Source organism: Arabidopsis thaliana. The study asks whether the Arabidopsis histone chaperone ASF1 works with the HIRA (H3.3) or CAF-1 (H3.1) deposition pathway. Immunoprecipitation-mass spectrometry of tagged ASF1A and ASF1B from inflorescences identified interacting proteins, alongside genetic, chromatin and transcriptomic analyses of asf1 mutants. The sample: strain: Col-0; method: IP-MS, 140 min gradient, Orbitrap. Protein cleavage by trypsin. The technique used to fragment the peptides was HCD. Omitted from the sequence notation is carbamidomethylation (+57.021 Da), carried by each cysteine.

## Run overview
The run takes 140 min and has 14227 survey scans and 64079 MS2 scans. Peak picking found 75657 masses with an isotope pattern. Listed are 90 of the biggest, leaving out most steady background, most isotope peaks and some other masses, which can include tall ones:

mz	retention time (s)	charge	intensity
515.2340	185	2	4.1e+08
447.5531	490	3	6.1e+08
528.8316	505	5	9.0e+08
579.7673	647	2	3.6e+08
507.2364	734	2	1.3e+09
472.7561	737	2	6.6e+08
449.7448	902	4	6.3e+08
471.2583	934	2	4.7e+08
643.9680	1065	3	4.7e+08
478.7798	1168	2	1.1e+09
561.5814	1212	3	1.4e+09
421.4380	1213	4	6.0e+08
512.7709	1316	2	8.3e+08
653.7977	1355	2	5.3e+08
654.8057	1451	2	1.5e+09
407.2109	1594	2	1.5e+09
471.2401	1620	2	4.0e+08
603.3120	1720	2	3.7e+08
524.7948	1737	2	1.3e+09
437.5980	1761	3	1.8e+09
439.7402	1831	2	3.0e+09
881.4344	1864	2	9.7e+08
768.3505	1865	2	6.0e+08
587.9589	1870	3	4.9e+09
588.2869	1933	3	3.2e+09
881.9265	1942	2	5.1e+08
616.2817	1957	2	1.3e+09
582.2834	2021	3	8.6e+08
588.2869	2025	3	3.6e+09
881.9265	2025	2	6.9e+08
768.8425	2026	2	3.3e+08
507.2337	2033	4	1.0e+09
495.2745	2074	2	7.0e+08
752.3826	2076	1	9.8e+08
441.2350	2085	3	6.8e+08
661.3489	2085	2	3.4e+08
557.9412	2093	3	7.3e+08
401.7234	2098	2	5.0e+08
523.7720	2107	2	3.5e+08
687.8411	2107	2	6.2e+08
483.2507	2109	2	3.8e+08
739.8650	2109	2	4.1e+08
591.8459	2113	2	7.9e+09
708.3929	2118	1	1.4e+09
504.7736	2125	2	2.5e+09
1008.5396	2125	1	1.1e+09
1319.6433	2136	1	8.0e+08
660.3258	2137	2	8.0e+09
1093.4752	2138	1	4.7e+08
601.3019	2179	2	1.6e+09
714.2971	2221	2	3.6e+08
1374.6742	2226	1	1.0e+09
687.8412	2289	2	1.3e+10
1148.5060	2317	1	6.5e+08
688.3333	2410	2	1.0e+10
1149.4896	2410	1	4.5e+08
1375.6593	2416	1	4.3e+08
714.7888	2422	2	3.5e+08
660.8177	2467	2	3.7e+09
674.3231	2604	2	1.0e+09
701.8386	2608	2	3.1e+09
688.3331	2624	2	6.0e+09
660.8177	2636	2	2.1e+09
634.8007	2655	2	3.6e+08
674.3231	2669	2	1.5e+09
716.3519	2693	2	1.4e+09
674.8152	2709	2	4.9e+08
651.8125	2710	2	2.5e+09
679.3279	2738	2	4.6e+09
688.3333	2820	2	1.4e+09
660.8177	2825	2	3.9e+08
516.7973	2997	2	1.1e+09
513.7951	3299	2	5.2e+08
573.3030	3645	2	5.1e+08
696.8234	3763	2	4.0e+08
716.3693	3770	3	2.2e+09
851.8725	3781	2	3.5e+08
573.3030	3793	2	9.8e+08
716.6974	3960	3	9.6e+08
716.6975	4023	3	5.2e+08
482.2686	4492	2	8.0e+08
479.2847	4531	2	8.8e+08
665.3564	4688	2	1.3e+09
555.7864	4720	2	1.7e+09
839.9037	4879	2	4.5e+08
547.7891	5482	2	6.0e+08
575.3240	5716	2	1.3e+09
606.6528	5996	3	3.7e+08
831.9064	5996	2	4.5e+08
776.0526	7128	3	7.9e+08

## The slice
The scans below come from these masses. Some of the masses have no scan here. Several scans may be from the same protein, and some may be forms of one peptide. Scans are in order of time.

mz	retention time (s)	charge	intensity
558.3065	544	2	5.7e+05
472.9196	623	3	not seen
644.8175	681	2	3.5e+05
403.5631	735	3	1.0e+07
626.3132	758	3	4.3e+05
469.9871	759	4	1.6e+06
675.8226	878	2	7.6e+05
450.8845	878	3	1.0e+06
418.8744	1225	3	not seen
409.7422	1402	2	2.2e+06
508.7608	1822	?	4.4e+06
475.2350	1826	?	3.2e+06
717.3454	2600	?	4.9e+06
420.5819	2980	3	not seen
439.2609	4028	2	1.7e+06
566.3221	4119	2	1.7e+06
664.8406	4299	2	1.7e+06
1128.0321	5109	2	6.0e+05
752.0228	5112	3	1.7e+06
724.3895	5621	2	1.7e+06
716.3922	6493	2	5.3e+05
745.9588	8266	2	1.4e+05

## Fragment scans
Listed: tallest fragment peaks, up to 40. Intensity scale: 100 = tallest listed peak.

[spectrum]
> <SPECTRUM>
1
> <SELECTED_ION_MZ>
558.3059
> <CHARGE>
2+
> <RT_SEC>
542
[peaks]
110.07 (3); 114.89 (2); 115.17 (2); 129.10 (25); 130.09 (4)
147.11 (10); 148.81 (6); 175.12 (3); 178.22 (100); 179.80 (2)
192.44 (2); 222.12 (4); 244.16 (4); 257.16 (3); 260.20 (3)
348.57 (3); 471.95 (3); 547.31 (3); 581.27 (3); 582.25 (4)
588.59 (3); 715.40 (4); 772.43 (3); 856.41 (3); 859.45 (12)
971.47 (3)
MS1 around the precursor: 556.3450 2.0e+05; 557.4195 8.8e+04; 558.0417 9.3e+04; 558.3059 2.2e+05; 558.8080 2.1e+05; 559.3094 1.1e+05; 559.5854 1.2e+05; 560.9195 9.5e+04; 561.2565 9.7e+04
Explained peaks: y1-H2O = 129.10, y1-NH3 = 130.09, y1 = 147.11, b2 = 257.16, y2 = 260.20, y5 = 547.31, y7 = 715.40, y8 = 772.43, b9 = 856.41, y9 = 859.45
Proposed sequence: KQSGPASAEIK
Conf.: 99%
From: Protein disulfide isomerase-like 1-1 (PDIL1-1, Q9XI01)

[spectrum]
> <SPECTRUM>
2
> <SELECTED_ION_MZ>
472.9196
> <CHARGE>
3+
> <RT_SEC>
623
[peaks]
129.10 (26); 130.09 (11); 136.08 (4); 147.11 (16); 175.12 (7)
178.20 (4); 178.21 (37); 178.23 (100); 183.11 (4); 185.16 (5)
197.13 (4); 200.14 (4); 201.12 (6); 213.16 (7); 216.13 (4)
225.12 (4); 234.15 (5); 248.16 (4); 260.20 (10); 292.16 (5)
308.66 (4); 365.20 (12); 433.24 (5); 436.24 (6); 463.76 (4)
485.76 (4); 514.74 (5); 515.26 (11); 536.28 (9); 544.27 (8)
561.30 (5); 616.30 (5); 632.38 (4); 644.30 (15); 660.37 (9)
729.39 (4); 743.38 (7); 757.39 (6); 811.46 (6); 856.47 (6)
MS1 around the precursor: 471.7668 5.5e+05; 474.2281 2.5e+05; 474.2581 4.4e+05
Explained peaks: y1-H2O = 129.10, y1-NH3 = 130.09, y1 = 147.11, y2 = 248.16, y4 = 433.24, b4 = 515.26, y5-NH3 = 544.27, y5 = 561.30, a5 = 616.30, b5 = 644.30, y6 = 660.37, a6 = 729.39, b6 = 757.39
Proposed sequence: RKDDEIVQANTK
Conf.: 99%
From: T20H2.23 protein (T20H2.23, Q9LNS7)

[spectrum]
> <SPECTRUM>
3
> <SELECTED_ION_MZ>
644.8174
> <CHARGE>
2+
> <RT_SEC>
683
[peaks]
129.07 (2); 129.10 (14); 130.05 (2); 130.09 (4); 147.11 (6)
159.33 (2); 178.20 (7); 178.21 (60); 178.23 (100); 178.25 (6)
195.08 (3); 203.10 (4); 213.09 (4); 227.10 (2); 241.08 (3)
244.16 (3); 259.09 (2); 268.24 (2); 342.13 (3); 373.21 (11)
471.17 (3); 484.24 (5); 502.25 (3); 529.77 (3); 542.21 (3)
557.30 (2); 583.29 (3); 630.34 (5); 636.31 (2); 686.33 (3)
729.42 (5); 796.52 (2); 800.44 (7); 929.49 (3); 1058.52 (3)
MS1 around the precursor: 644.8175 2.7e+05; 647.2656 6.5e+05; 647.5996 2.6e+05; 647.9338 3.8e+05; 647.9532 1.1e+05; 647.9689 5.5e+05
Explained peaks: y1-H2O = 129.10, y1-NH3 = 130.09, y1 = 147.11, a2 = 203.10, b2-H2O = 213.09, b3-H2O = 342.13, y3 = 373.21, b4-H2O = 471.17, y4-H2O = 484.24, y4 = 502.25, y9 2+ = 529.77, b5-H2O = 542.21, y5 = 630.34, p-NH3 2+ = 636.31, y6 = 729.42, y7 = 800.44, y8 = 929.49, y9 = 1058.52
Proposed sequence: ETEEAVKEPEK
Conf.: 99%
From: SIT4 phosphatase-associated family protein (At1g30470, F4I6B2)

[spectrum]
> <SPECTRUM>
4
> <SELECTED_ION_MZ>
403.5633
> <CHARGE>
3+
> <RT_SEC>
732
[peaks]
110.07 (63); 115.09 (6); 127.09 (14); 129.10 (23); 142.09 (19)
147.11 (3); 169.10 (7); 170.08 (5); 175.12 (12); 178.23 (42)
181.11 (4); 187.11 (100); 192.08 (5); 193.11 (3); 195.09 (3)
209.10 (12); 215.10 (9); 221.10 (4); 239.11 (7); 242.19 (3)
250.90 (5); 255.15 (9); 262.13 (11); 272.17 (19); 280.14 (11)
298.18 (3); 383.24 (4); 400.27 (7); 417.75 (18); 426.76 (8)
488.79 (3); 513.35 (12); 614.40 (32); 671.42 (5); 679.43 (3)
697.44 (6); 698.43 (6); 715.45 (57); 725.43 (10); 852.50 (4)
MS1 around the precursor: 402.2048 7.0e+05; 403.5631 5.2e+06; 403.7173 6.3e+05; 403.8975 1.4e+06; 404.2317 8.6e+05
Explained peaks: imm H = 110.07, y1 = 175.12, internal AH-CO = 181.11, a2 = 187.11, internal AH = 209.10, b2 = 215.10, internal HT-H2O = 221.10, internal HT = 239.11, internal LK = 242.19, y2-NH3 = 255.15, y2 = 272.17, internal AAH = 280.14, y3-NH3 = 383.24, y3 = 400.27, y7-H2O 2+ = 417.75, y7 2+ = 426.76, y9-H2O 2+ = 488.79, y4 = 513.35, y5 = 614.40, y6-H2O = 697.44, y6-NH3 = 698.43, y6 = 715.45, y7 = 852.50
Proposed sequence: DVAAHTTLKPR
Conf.: 99%
From: Cwf15 / Cwc15 cell cycle control family protein (EMB2769, Q9LK52)

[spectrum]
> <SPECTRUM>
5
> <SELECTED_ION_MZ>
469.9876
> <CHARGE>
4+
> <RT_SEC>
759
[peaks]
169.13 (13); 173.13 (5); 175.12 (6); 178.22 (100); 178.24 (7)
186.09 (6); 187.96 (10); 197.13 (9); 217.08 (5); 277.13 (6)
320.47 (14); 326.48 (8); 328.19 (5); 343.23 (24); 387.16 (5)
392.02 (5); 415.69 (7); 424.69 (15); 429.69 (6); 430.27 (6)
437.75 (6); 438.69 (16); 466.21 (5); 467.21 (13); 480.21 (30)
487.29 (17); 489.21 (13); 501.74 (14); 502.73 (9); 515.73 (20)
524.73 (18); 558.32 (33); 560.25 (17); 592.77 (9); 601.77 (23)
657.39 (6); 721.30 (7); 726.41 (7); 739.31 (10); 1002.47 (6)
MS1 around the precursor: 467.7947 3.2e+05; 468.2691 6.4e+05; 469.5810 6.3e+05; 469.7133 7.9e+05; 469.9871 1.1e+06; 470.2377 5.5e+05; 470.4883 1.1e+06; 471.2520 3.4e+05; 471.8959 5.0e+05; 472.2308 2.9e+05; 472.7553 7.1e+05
Explained peaks: internal PV-CO = 169.13, internal PV = 197.13, b9 3+ = 326.48, y3 = 343.23, b3 = 387.16, b8-H2O 2+ = 429.69, y4 = 430.27, b8 2+ = 438.69, b9-H2O 2+ = 480.21, y5 = 487.29, b9 2+ = 489.21, b10-H2O 2+ = 515.73, b10 2+ = 524.73, y6 = 558.32, b11 2+ = 560.25, b12-H2O 2+ = 601.77, y7 = 657.39, b7-H2O = 721.30, b7 = 739.31
Proposed sequence: DRDGHGTHTAATVAGSPVK
Conf.: 99%
From: Subtilisin-like protease SBT1.3 (SBT1.3, Q9FLI4)

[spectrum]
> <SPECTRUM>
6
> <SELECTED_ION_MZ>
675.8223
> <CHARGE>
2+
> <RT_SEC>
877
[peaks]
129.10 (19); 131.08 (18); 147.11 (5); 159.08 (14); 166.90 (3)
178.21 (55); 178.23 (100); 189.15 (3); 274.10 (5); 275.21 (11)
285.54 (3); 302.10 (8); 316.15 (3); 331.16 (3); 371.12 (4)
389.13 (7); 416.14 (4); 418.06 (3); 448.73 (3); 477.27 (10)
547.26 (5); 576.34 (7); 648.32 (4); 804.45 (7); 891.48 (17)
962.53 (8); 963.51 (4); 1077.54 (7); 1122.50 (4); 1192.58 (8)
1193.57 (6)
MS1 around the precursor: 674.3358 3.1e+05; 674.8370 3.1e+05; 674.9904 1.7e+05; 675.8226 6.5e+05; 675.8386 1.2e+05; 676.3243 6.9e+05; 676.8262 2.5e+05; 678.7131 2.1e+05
Explained peaks: y1-H2O = 129.10, a2 = 131.08, y1 = 147.11, b2 = 159.08, b3 = 274.10, y2 = 275.21, internal ADD = 302.10, internal SEV = 316.15, internal SDK = 331.16, b4-H2O = 371.12, b4 = 389.13, y4 = 477.27, y5 = 576.34, y7 = 804.45, y8 = 891.48, y10 = 1077.54, y11 = 1192.58
Proposed sequence: SADDASEVVSDKK
Conf.: 99%
From: Protein disulfide isomerase-like 1-1 (PDIL1-1, Q9XI01)

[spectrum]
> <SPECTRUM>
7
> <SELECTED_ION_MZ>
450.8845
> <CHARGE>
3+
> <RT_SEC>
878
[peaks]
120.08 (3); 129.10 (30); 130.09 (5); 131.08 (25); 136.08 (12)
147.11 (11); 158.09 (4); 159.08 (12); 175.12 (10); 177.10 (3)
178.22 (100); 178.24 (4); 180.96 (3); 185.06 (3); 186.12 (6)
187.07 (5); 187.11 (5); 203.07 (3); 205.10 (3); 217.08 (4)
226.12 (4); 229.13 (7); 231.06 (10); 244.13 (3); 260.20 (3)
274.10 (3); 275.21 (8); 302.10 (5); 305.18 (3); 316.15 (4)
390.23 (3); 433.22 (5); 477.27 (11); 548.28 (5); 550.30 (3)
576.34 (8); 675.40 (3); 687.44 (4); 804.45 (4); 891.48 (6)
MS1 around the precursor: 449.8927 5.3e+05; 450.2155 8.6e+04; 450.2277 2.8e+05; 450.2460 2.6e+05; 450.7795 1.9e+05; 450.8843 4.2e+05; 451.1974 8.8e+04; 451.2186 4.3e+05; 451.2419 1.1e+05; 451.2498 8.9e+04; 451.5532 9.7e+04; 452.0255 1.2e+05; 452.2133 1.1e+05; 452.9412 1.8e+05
The same neutral mass as scan 6, in a different charge state and at about the same time. Recurring here: that scan's b2, b3, y1, y2, y4, y5, y7 and y8.
Explained peaks: y1-H2O = 129.10, y1-NH3 = 130.09, a2 = 131.08, y1 = 147.11, b2 = 159.08, y3-NH3 2+ = 187.11, b3 = 274.10, y2 = 275.21, internal ADD = 302.10, internal SEV = 316.15, y3 = 390.23, y4 = 477.27, y5 = 576.34, y6 = 675.40, y7 = 804.45, y8 = 891.48
Proposed sequence: SADDASEVVSDKK
Conf.: 99%
From: Protein disulfide isomerase-like 1-1 (PDIL1-1, Q9XI01)

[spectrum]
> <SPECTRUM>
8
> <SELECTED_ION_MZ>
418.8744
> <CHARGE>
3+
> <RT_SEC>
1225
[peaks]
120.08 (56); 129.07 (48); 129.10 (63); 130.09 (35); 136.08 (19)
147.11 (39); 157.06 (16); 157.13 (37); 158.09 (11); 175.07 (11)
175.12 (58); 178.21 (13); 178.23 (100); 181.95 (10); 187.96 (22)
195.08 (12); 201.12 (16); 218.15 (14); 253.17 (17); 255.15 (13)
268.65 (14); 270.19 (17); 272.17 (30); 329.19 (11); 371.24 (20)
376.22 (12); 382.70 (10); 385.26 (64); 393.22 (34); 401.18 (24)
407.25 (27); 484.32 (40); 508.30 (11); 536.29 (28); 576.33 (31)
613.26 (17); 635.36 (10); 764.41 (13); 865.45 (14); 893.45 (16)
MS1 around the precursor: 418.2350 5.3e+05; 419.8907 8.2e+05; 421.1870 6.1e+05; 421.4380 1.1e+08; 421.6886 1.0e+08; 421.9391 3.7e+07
Explained peaks: y1-NH3 = 158.09, y1 = 175.12, y2-H2O = 270.19, y3 = 385.26, y6 2+ = 393.22
Proposed sequence: EQPDERDPLR
Conf.: 90%
From: T20H2.23 protein (T20H2.23, Q9LNS7)

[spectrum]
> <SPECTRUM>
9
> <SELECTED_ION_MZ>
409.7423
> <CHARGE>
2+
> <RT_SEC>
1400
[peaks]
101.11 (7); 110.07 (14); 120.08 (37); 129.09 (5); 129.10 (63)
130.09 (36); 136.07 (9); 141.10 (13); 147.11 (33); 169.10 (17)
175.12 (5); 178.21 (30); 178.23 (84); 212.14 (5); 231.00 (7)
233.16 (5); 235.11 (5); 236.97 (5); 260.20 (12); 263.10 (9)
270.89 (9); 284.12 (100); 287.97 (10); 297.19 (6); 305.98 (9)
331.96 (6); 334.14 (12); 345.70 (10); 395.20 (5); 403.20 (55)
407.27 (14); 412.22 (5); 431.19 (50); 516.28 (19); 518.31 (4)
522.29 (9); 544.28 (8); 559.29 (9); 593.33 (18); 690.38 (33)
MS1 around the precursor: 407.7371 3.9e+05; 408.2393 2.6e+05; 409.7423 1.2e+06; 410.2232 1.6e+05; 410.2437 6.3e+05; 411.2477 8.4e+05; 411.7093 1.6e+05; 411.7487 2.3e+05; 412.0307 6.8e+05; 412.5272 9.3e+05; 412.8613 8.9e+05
Explained peaks: -
Proposed sequence: no reliable match

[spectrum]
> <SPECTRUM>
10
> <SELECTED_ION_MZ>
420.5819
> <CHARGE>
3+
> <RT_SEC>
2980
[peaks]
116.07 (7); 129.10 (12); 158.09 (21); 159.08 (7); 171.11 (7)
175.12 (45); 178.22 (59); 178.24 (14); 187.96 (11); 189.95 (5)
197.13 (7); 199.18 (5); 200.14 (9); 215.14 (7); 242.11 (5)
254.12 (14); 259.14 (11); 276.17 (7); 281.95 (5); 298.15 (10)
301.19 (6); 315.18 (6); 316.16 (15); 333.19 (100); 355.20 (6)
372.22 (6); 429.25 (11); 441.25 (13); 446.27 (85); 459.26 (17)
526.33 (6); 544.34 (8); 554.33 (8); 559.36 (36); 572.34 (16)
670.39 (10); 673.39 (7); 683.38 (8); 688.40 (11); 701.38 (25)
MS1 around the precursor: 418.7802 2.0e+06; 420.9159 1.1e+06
Explained peaks: y1-NH3 = 158.09, internal AS = 159.08, internal LG = 171.11, y1 = 175.12, b2 = 200.14, y2-NH3 = 259.14, y2 = 276.17, b3 = 301.19, y3-H2O = 315.18, y3-NH3 = 316.16, y3 = 333.19, b4-NH3 = 355.20, b4 = 372.22, y4-NH3 = 429.25, b5-H2O = 441.25, y4 = 446.27, b5 = 459.26, a6 = 544.34, b6-H2O = 554.33, y5 = 559.36, b6 = 572.34, y6-H2O = 670.39, a7 = 673.39, b7-H2O = 683.38, y6 = 688.40, b7 = 701.38
Proposed sequence: KATASLEILGTR
Conf.: 99%
From: Subtilisin-like protease SBT1.3 (SBT1.3, Q9FLI4)

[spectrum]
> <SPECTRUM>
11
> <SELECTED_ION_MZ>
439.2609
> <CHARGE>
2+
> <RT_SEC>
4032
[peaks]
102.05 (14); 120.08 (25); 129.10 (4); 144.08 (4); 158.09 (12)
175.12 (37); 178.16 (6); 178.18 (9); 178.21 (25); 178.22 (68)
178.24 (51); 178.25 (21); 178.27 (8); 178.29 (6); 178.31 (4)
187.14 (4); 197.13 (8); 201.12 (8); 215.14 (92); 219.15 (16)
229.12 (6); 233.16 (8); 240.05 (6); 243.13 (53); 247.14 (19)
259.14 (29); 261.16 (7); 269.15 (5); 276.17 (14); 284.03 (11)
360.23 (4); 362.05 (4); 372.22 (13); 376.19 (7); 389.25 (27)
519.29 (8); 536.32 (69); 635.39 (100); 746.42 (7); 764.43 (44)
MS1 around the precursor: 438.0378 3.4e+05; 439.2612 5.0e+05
Explained peaks: imm E = 102.05, imm F = 120.08, y1-NH3 = 158.09, y1 = 175.12, internal EV-CO = 201.12, a2 = 215.14, internal VF-CO = 219.15, internal EV = 229.12, internal FL-CO = 233.16, b2 = 243.13, internal VF = 247.14, y2-NH3 = 259.14, internal FL = 261.16, y2 = 276.17, internal VFL = 360.23, y3-NH3 = 372.22, internal EVF = 376.19, y3 = 389.25, y4-NH3 = 519.29, y4 = 536.32, y5 = 635.39, y6-H2O = 746.42, y6 = 764.43
Proposed sequence: LEVFLTR
Conf.: 99%
From: Pre-mRNA-splicing factor SPF27 homolog (MOS4, Q949S9)

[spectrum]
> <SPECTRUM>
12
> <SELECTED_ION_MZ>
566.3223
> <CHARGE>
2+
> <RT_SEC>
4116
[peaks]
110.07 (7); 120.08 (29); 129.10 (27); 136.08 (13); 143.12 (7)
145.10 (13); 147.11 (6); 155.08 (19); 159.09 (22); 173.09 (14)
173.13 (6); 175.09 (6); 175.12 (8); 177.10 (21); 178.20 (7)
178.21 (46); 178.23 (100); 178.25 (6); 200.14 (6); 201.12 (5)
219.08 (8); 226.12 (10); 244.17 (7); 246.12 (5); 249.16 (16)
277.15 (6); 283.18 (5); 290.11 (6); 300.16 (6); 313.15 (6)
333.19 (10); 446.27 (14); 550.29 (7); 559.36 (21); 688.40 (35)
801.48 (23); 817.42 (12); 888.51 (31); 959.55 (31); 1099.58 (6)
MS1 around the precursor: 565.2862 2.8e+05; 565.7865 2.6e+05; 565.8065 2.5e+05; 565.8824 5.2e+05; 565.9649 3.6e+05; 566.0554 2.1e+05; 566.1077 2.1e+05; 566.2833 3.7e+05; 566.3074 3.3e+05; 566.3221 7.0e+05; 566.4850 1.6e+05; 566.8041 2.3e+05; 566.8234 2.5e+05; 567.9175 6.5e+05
Against scan 10, this peptide measures about 128.09 Da lighter. The peaks in common include scan 10's y1, y3, y4, y5 and y6. Shifted by that mass: scan 10's b3 to 173.09 (b2 here).
Explained peaks: a2 = 145.10, b2-H2O = 155.08, b2 = 173.09, y1 = 175.12, b3-H2O = 226.12, b4-H2O = 313.15, y3 = 333.19, y4 = 446.27, y5 = 559.36, y6 = 688.40, y7 = 801.48, y8 = 888.51, y9 = 959.55
Proposed sequence: ATASLEILGTR
Conf.: 99%
From: Subtilisin-like protease SBT1.3 (SBT1.3, Q9FLI4)

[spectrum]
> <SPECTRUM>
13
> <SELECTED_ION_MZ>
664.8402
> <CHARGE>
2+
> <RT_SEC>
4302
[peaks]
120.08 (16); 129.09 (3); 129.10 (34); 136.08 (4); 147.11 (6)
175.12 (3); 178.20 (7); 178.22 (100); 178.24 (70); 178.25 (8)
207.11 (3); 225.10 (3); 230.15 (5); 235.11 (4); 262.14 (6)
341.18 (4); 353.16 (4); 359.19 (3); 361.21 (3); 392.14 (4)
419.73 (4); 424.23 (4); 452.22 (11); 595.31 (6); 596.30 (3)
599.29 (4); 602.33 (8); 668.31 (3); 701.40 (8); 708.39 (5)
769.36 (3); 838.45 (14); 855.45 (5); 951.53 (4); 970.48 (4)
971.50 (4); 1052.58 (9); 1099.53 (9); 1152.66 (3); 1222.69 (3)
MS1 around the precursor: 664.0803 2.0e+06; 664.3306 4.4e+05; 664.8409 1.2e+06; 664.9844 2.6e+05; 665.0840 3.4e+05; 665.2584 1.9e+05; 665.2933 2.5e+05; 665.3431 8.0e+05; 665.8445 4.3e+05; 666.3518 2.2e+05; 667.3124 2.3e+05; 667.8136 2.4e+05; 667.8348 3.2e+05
Explained peaks: imm F = 120.08, y1-H2O = 129.10, y1 = 147.11, b2 = 230.15, y2 = 262.14, b3-H2O = 341.18, b3 = 359.19, y3 = 361.21, y7-NH3 2+ = 419.73, y5 = 595.31, y6 = 708.39, y7 = 855.45, y8 = 970.48, y9 = 1099.53
Proposed sequence: TKEDFISFVDK
Conf.: 99%
From: Protein disulfide isomerase-like 1-1 (PDIL1-1, Q9XI01)

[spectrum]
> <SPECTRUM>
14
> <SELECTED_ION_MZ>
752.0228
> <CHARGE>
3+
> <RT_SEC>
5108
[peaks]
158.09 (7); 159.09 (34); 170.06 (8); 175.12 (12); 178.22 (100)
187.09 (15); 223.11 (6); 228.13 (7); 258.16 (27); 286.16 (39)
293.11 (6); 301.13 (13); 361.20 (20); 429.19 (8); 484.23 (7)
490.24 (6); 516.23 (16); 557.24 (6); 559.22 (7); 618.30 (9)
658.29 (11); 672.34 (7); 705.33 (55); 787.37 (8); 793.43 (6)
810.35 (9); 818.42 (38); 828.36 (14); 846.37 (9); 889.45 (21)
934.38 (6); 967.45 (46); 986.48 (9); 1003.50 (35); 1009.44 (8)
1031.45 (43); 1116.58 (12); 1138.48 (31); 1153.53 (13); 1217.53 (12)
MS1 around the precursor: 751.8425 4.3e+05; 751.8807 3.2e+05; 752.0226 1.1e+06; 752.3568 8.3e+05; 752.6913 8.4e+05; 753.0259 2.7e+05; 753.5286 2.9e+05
Explained peaks: y1-NH3 = 158.09, imm W = 159.09, y1 = 175.12, internal LN = 228.13, internal YE = 293.11, b2 = 301.13, y2 = 361.20, b3 = 429.19, y3 = 490.24, b4 = 557.24, y4 = 618.30, b5 = 658.29, y5 = 705.33, y6 = 818.42, b7-H2O = 828.36, b7 = 846.37, y7 = 889.45, y8-NH3 = 986.48, y8 = 1003.50, b8 = 1009.44, y9 = 1116.58, b9 = 1138.48
Proposed sequence: YHQQTTSYELNALSQEWR
Conf.: 99%
From: Pre-mRNA-splicing factor SPF27 homolog (MOS4, Q949S9)

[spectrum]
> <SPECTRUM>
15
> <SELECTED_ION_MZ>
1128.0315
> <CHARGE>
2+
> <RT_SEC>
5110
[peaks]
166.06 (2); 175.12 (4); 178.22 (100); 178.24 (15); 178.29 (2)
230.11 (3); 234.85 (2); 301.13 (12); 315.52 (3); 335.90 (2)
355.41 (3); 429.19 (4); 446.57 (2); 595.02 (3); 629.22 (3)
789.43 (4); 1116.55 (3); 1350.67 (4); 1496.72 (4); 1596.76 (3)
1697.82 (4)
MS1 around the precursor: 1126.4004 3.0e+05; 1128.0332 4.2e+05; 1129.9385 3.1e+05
Explained peaks: y1 = 175.12, b2 = 301.13, b3 = 429.19, y13 = 1596.76, y14 = 1697.82
Proposed sequence: YHQQTTSYELNALSQEWR isolated at M+1
Conf.: 90%
From: Pre-mRNA-splicing factor SPF27 homolog (MOS4, Q949S9)

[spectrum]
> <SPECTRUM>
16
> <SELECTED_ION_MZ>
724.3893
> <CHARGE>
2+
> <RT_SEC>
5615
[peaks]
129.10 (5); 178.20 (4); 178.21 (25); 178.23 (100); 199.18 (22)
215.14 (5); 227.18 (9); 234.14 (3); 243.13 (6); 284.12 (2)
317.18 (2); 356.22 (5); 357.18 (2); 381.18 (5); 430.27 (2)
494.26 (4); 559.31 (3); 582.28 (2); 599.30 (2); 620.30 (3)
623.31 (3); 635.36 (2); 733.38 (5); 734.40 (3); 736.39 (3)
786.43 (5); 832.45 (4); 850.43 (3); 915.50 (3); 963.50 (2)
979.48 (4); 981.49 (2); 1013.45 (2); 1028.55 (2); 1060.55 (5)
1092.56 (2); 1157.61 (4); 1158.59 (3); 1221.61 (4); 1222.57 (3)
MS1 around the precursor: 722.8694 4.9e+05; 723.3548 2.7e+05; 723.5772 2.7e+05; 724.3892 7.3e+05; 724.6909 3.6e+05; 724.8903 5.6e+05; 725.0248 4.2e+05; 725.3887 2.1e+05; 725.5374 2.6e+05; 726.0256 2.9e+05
Explained peaks: y1-H2O = 129.10, a2 = 199.18, b2 = 227.18, y2 = 234.14, y3-CH4SO = 317.18, b3 = 356.22, internal LEN = 357.18, y3 = 381.18, y4-CH4SO = 430.27, y4 = 494.26, y5-CH4SO = 559.31, y5 = 623.31, y6 = 736.39, y7-CH4SO = 786.43, y7 = 850.43, y8 = 979.48, y9 = 1092.56, y10-CH4SO = 1157.61, y10 = 1221.61
Proposed sequence: LIELENLELM(+15.99)SK
Conf.: 99%
From: Pre-mRNA-splicing factor SPF27 homolog (MOS4, Q949S9)

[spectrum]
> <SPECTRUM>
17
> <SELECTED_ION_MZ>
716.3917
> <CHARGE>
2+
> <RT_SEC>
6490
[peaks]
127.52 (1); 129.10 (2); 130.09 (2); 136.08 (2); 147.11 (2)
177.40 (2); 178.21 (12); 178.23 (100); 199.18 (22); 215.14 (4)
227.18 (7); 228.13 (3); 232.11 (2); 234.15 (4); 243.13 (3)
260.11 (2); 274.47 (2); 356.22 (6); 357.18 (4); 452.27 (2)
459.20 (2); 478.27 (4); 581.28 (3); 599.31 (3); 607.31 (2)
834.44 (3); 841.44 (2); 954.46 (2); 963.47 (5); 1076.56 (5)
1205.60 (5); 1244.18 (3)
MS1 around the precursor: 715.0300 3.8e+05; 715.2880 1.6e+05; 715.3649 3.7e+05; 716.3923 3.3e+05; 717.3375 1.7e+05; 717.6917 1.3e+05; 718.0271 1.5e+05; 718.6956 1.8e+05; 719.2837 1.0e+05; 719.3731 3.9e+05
Compared with scan 16, the neutral mass is about 16.00 Da lighter. Shared peaks include scan 16's b2, b3 and y2. Shifted by that mass: scan 16's y4 to 478.27, y5 to 607.31, y7 to 834.44, y8 to 963.47, y9 to 1076.56.
Explained peaks: y1-H2O = 129.10, y1-NH3 = 130.09, y1 = 147.11, a2 = 199.18, b2 = 227.18, y2 = 234.15, b3 = 356.22, internal LEN = 357.18, y4 = 478.27, y5 = 607.31, y7 = 834.44, y8 = 963.47, y9 = 1076.56, y10 = 1205.60
Proposed sequence: LIELENLELMSK
Conf.: 99%
From: Pre-mRNA-splicing factor SPF27 homolog (MOS4, Q949S9)

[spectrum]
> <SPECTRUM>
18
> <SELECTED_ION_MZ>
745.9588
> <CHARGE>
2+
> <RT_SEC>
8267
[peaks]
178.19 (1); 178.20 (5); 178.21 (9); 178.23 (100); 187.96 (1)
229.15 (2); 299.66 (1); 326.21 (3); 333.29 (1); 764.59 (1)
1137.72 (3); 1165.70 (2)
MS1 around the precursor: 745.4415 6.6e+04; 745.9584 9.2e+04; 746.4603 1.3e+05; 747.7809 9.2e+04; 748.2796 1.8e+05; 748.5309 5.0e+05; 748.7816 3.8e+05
Explained peaks: y2 = 229.15, y3 = 326.21, a10 = 1137.72, b10 = 1165.70
Proposed sequence: VRSPVIITWLPPL
Conf.: 60%
From: Subtilisin-like protease SBT1.3 (SBT1.3, Q9FLI4), if the peptide is right

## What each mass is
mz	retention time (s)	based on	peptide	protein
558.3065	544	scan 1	KQSGPASAEIK	PDIL1-1
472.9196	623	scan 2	RKDDEIVQANTK	T20H2.23
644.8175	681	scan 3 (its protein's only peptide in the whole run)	ETEEAVKEPEK	SIT4 phosphatase-associated family protein (F4I6B2) (rests on one peptide)
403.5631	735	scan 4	DVAAHTTLKPR	Cwf15 / Cwc15 cell cycle control family protein (Q9LK52)
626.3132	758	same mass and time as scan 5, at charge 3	DRDGHGTHTAATVAGSPVK	SBT1.3
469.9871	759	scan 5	DRDGHGTHTAATVAGSPVK	SBT1.3
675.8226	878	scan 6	SADDASEVVSDKK	PDIL1-1
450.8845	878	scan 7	SADDASEVVSDKK	PDIL1-1
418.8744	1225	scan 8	EQPDERDPLR	T20H2.23
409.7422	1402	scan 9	unknown	-
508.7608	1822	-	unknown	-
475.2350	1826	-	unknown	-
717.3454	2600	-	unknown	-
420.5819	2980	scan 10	KATASLEILGTR	SBT1.3
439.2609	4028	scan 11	LEVFLTR	MOS4
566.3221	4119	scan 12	ATASLEILGTR	SBT1.3
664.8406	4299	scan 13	TKEDFISFVDK	PDIL1-1
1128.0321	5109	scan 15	YHQQTTSYELNALSQEWR isolated at M+1	MOS4
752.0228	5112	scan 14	YHQQTTSYELNALSQEWR	MOS4
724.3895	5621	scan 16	LIELENLELM(+15.99)SK	MOS4
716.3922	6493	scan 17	LIELENLELMSK	MOS4
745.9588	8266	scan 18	VRSPVIITWLPPL (uncertain)	SBT1.3, if the peptide is right

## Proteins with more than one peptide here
- Scans 1, 6, 7 and 13: 3 peptides of Protein disulfide isomerase-like 1-1 (PDIL1-1, Q9XI01). These scans cover residues 138-161 and 469-479 of its 501 residues.
- Scans 2 and 8: 2 peptides of T20H2.23 protein (T20H2.23, Q9LNS7). These scans cover residues 192-203 and 523-532 of its 651 residues.
- Scans 5, 10 and 12: 3 peptides of Subtilisin-like protease SBT1.3 (SBT1.3, Q9FLI4). These scans cover residues 223-241 and 484-495 of its 780 residues. Scan 18 may belong here too.
- Scans 11, 14, 15, 16 and 17: 3 peptides of Pre-mRNA-splicing factor SPF27 homolog (MOS4, Q949S9). These scans cover residues 138-149, 162-168 and 189-206 of its 253 residues.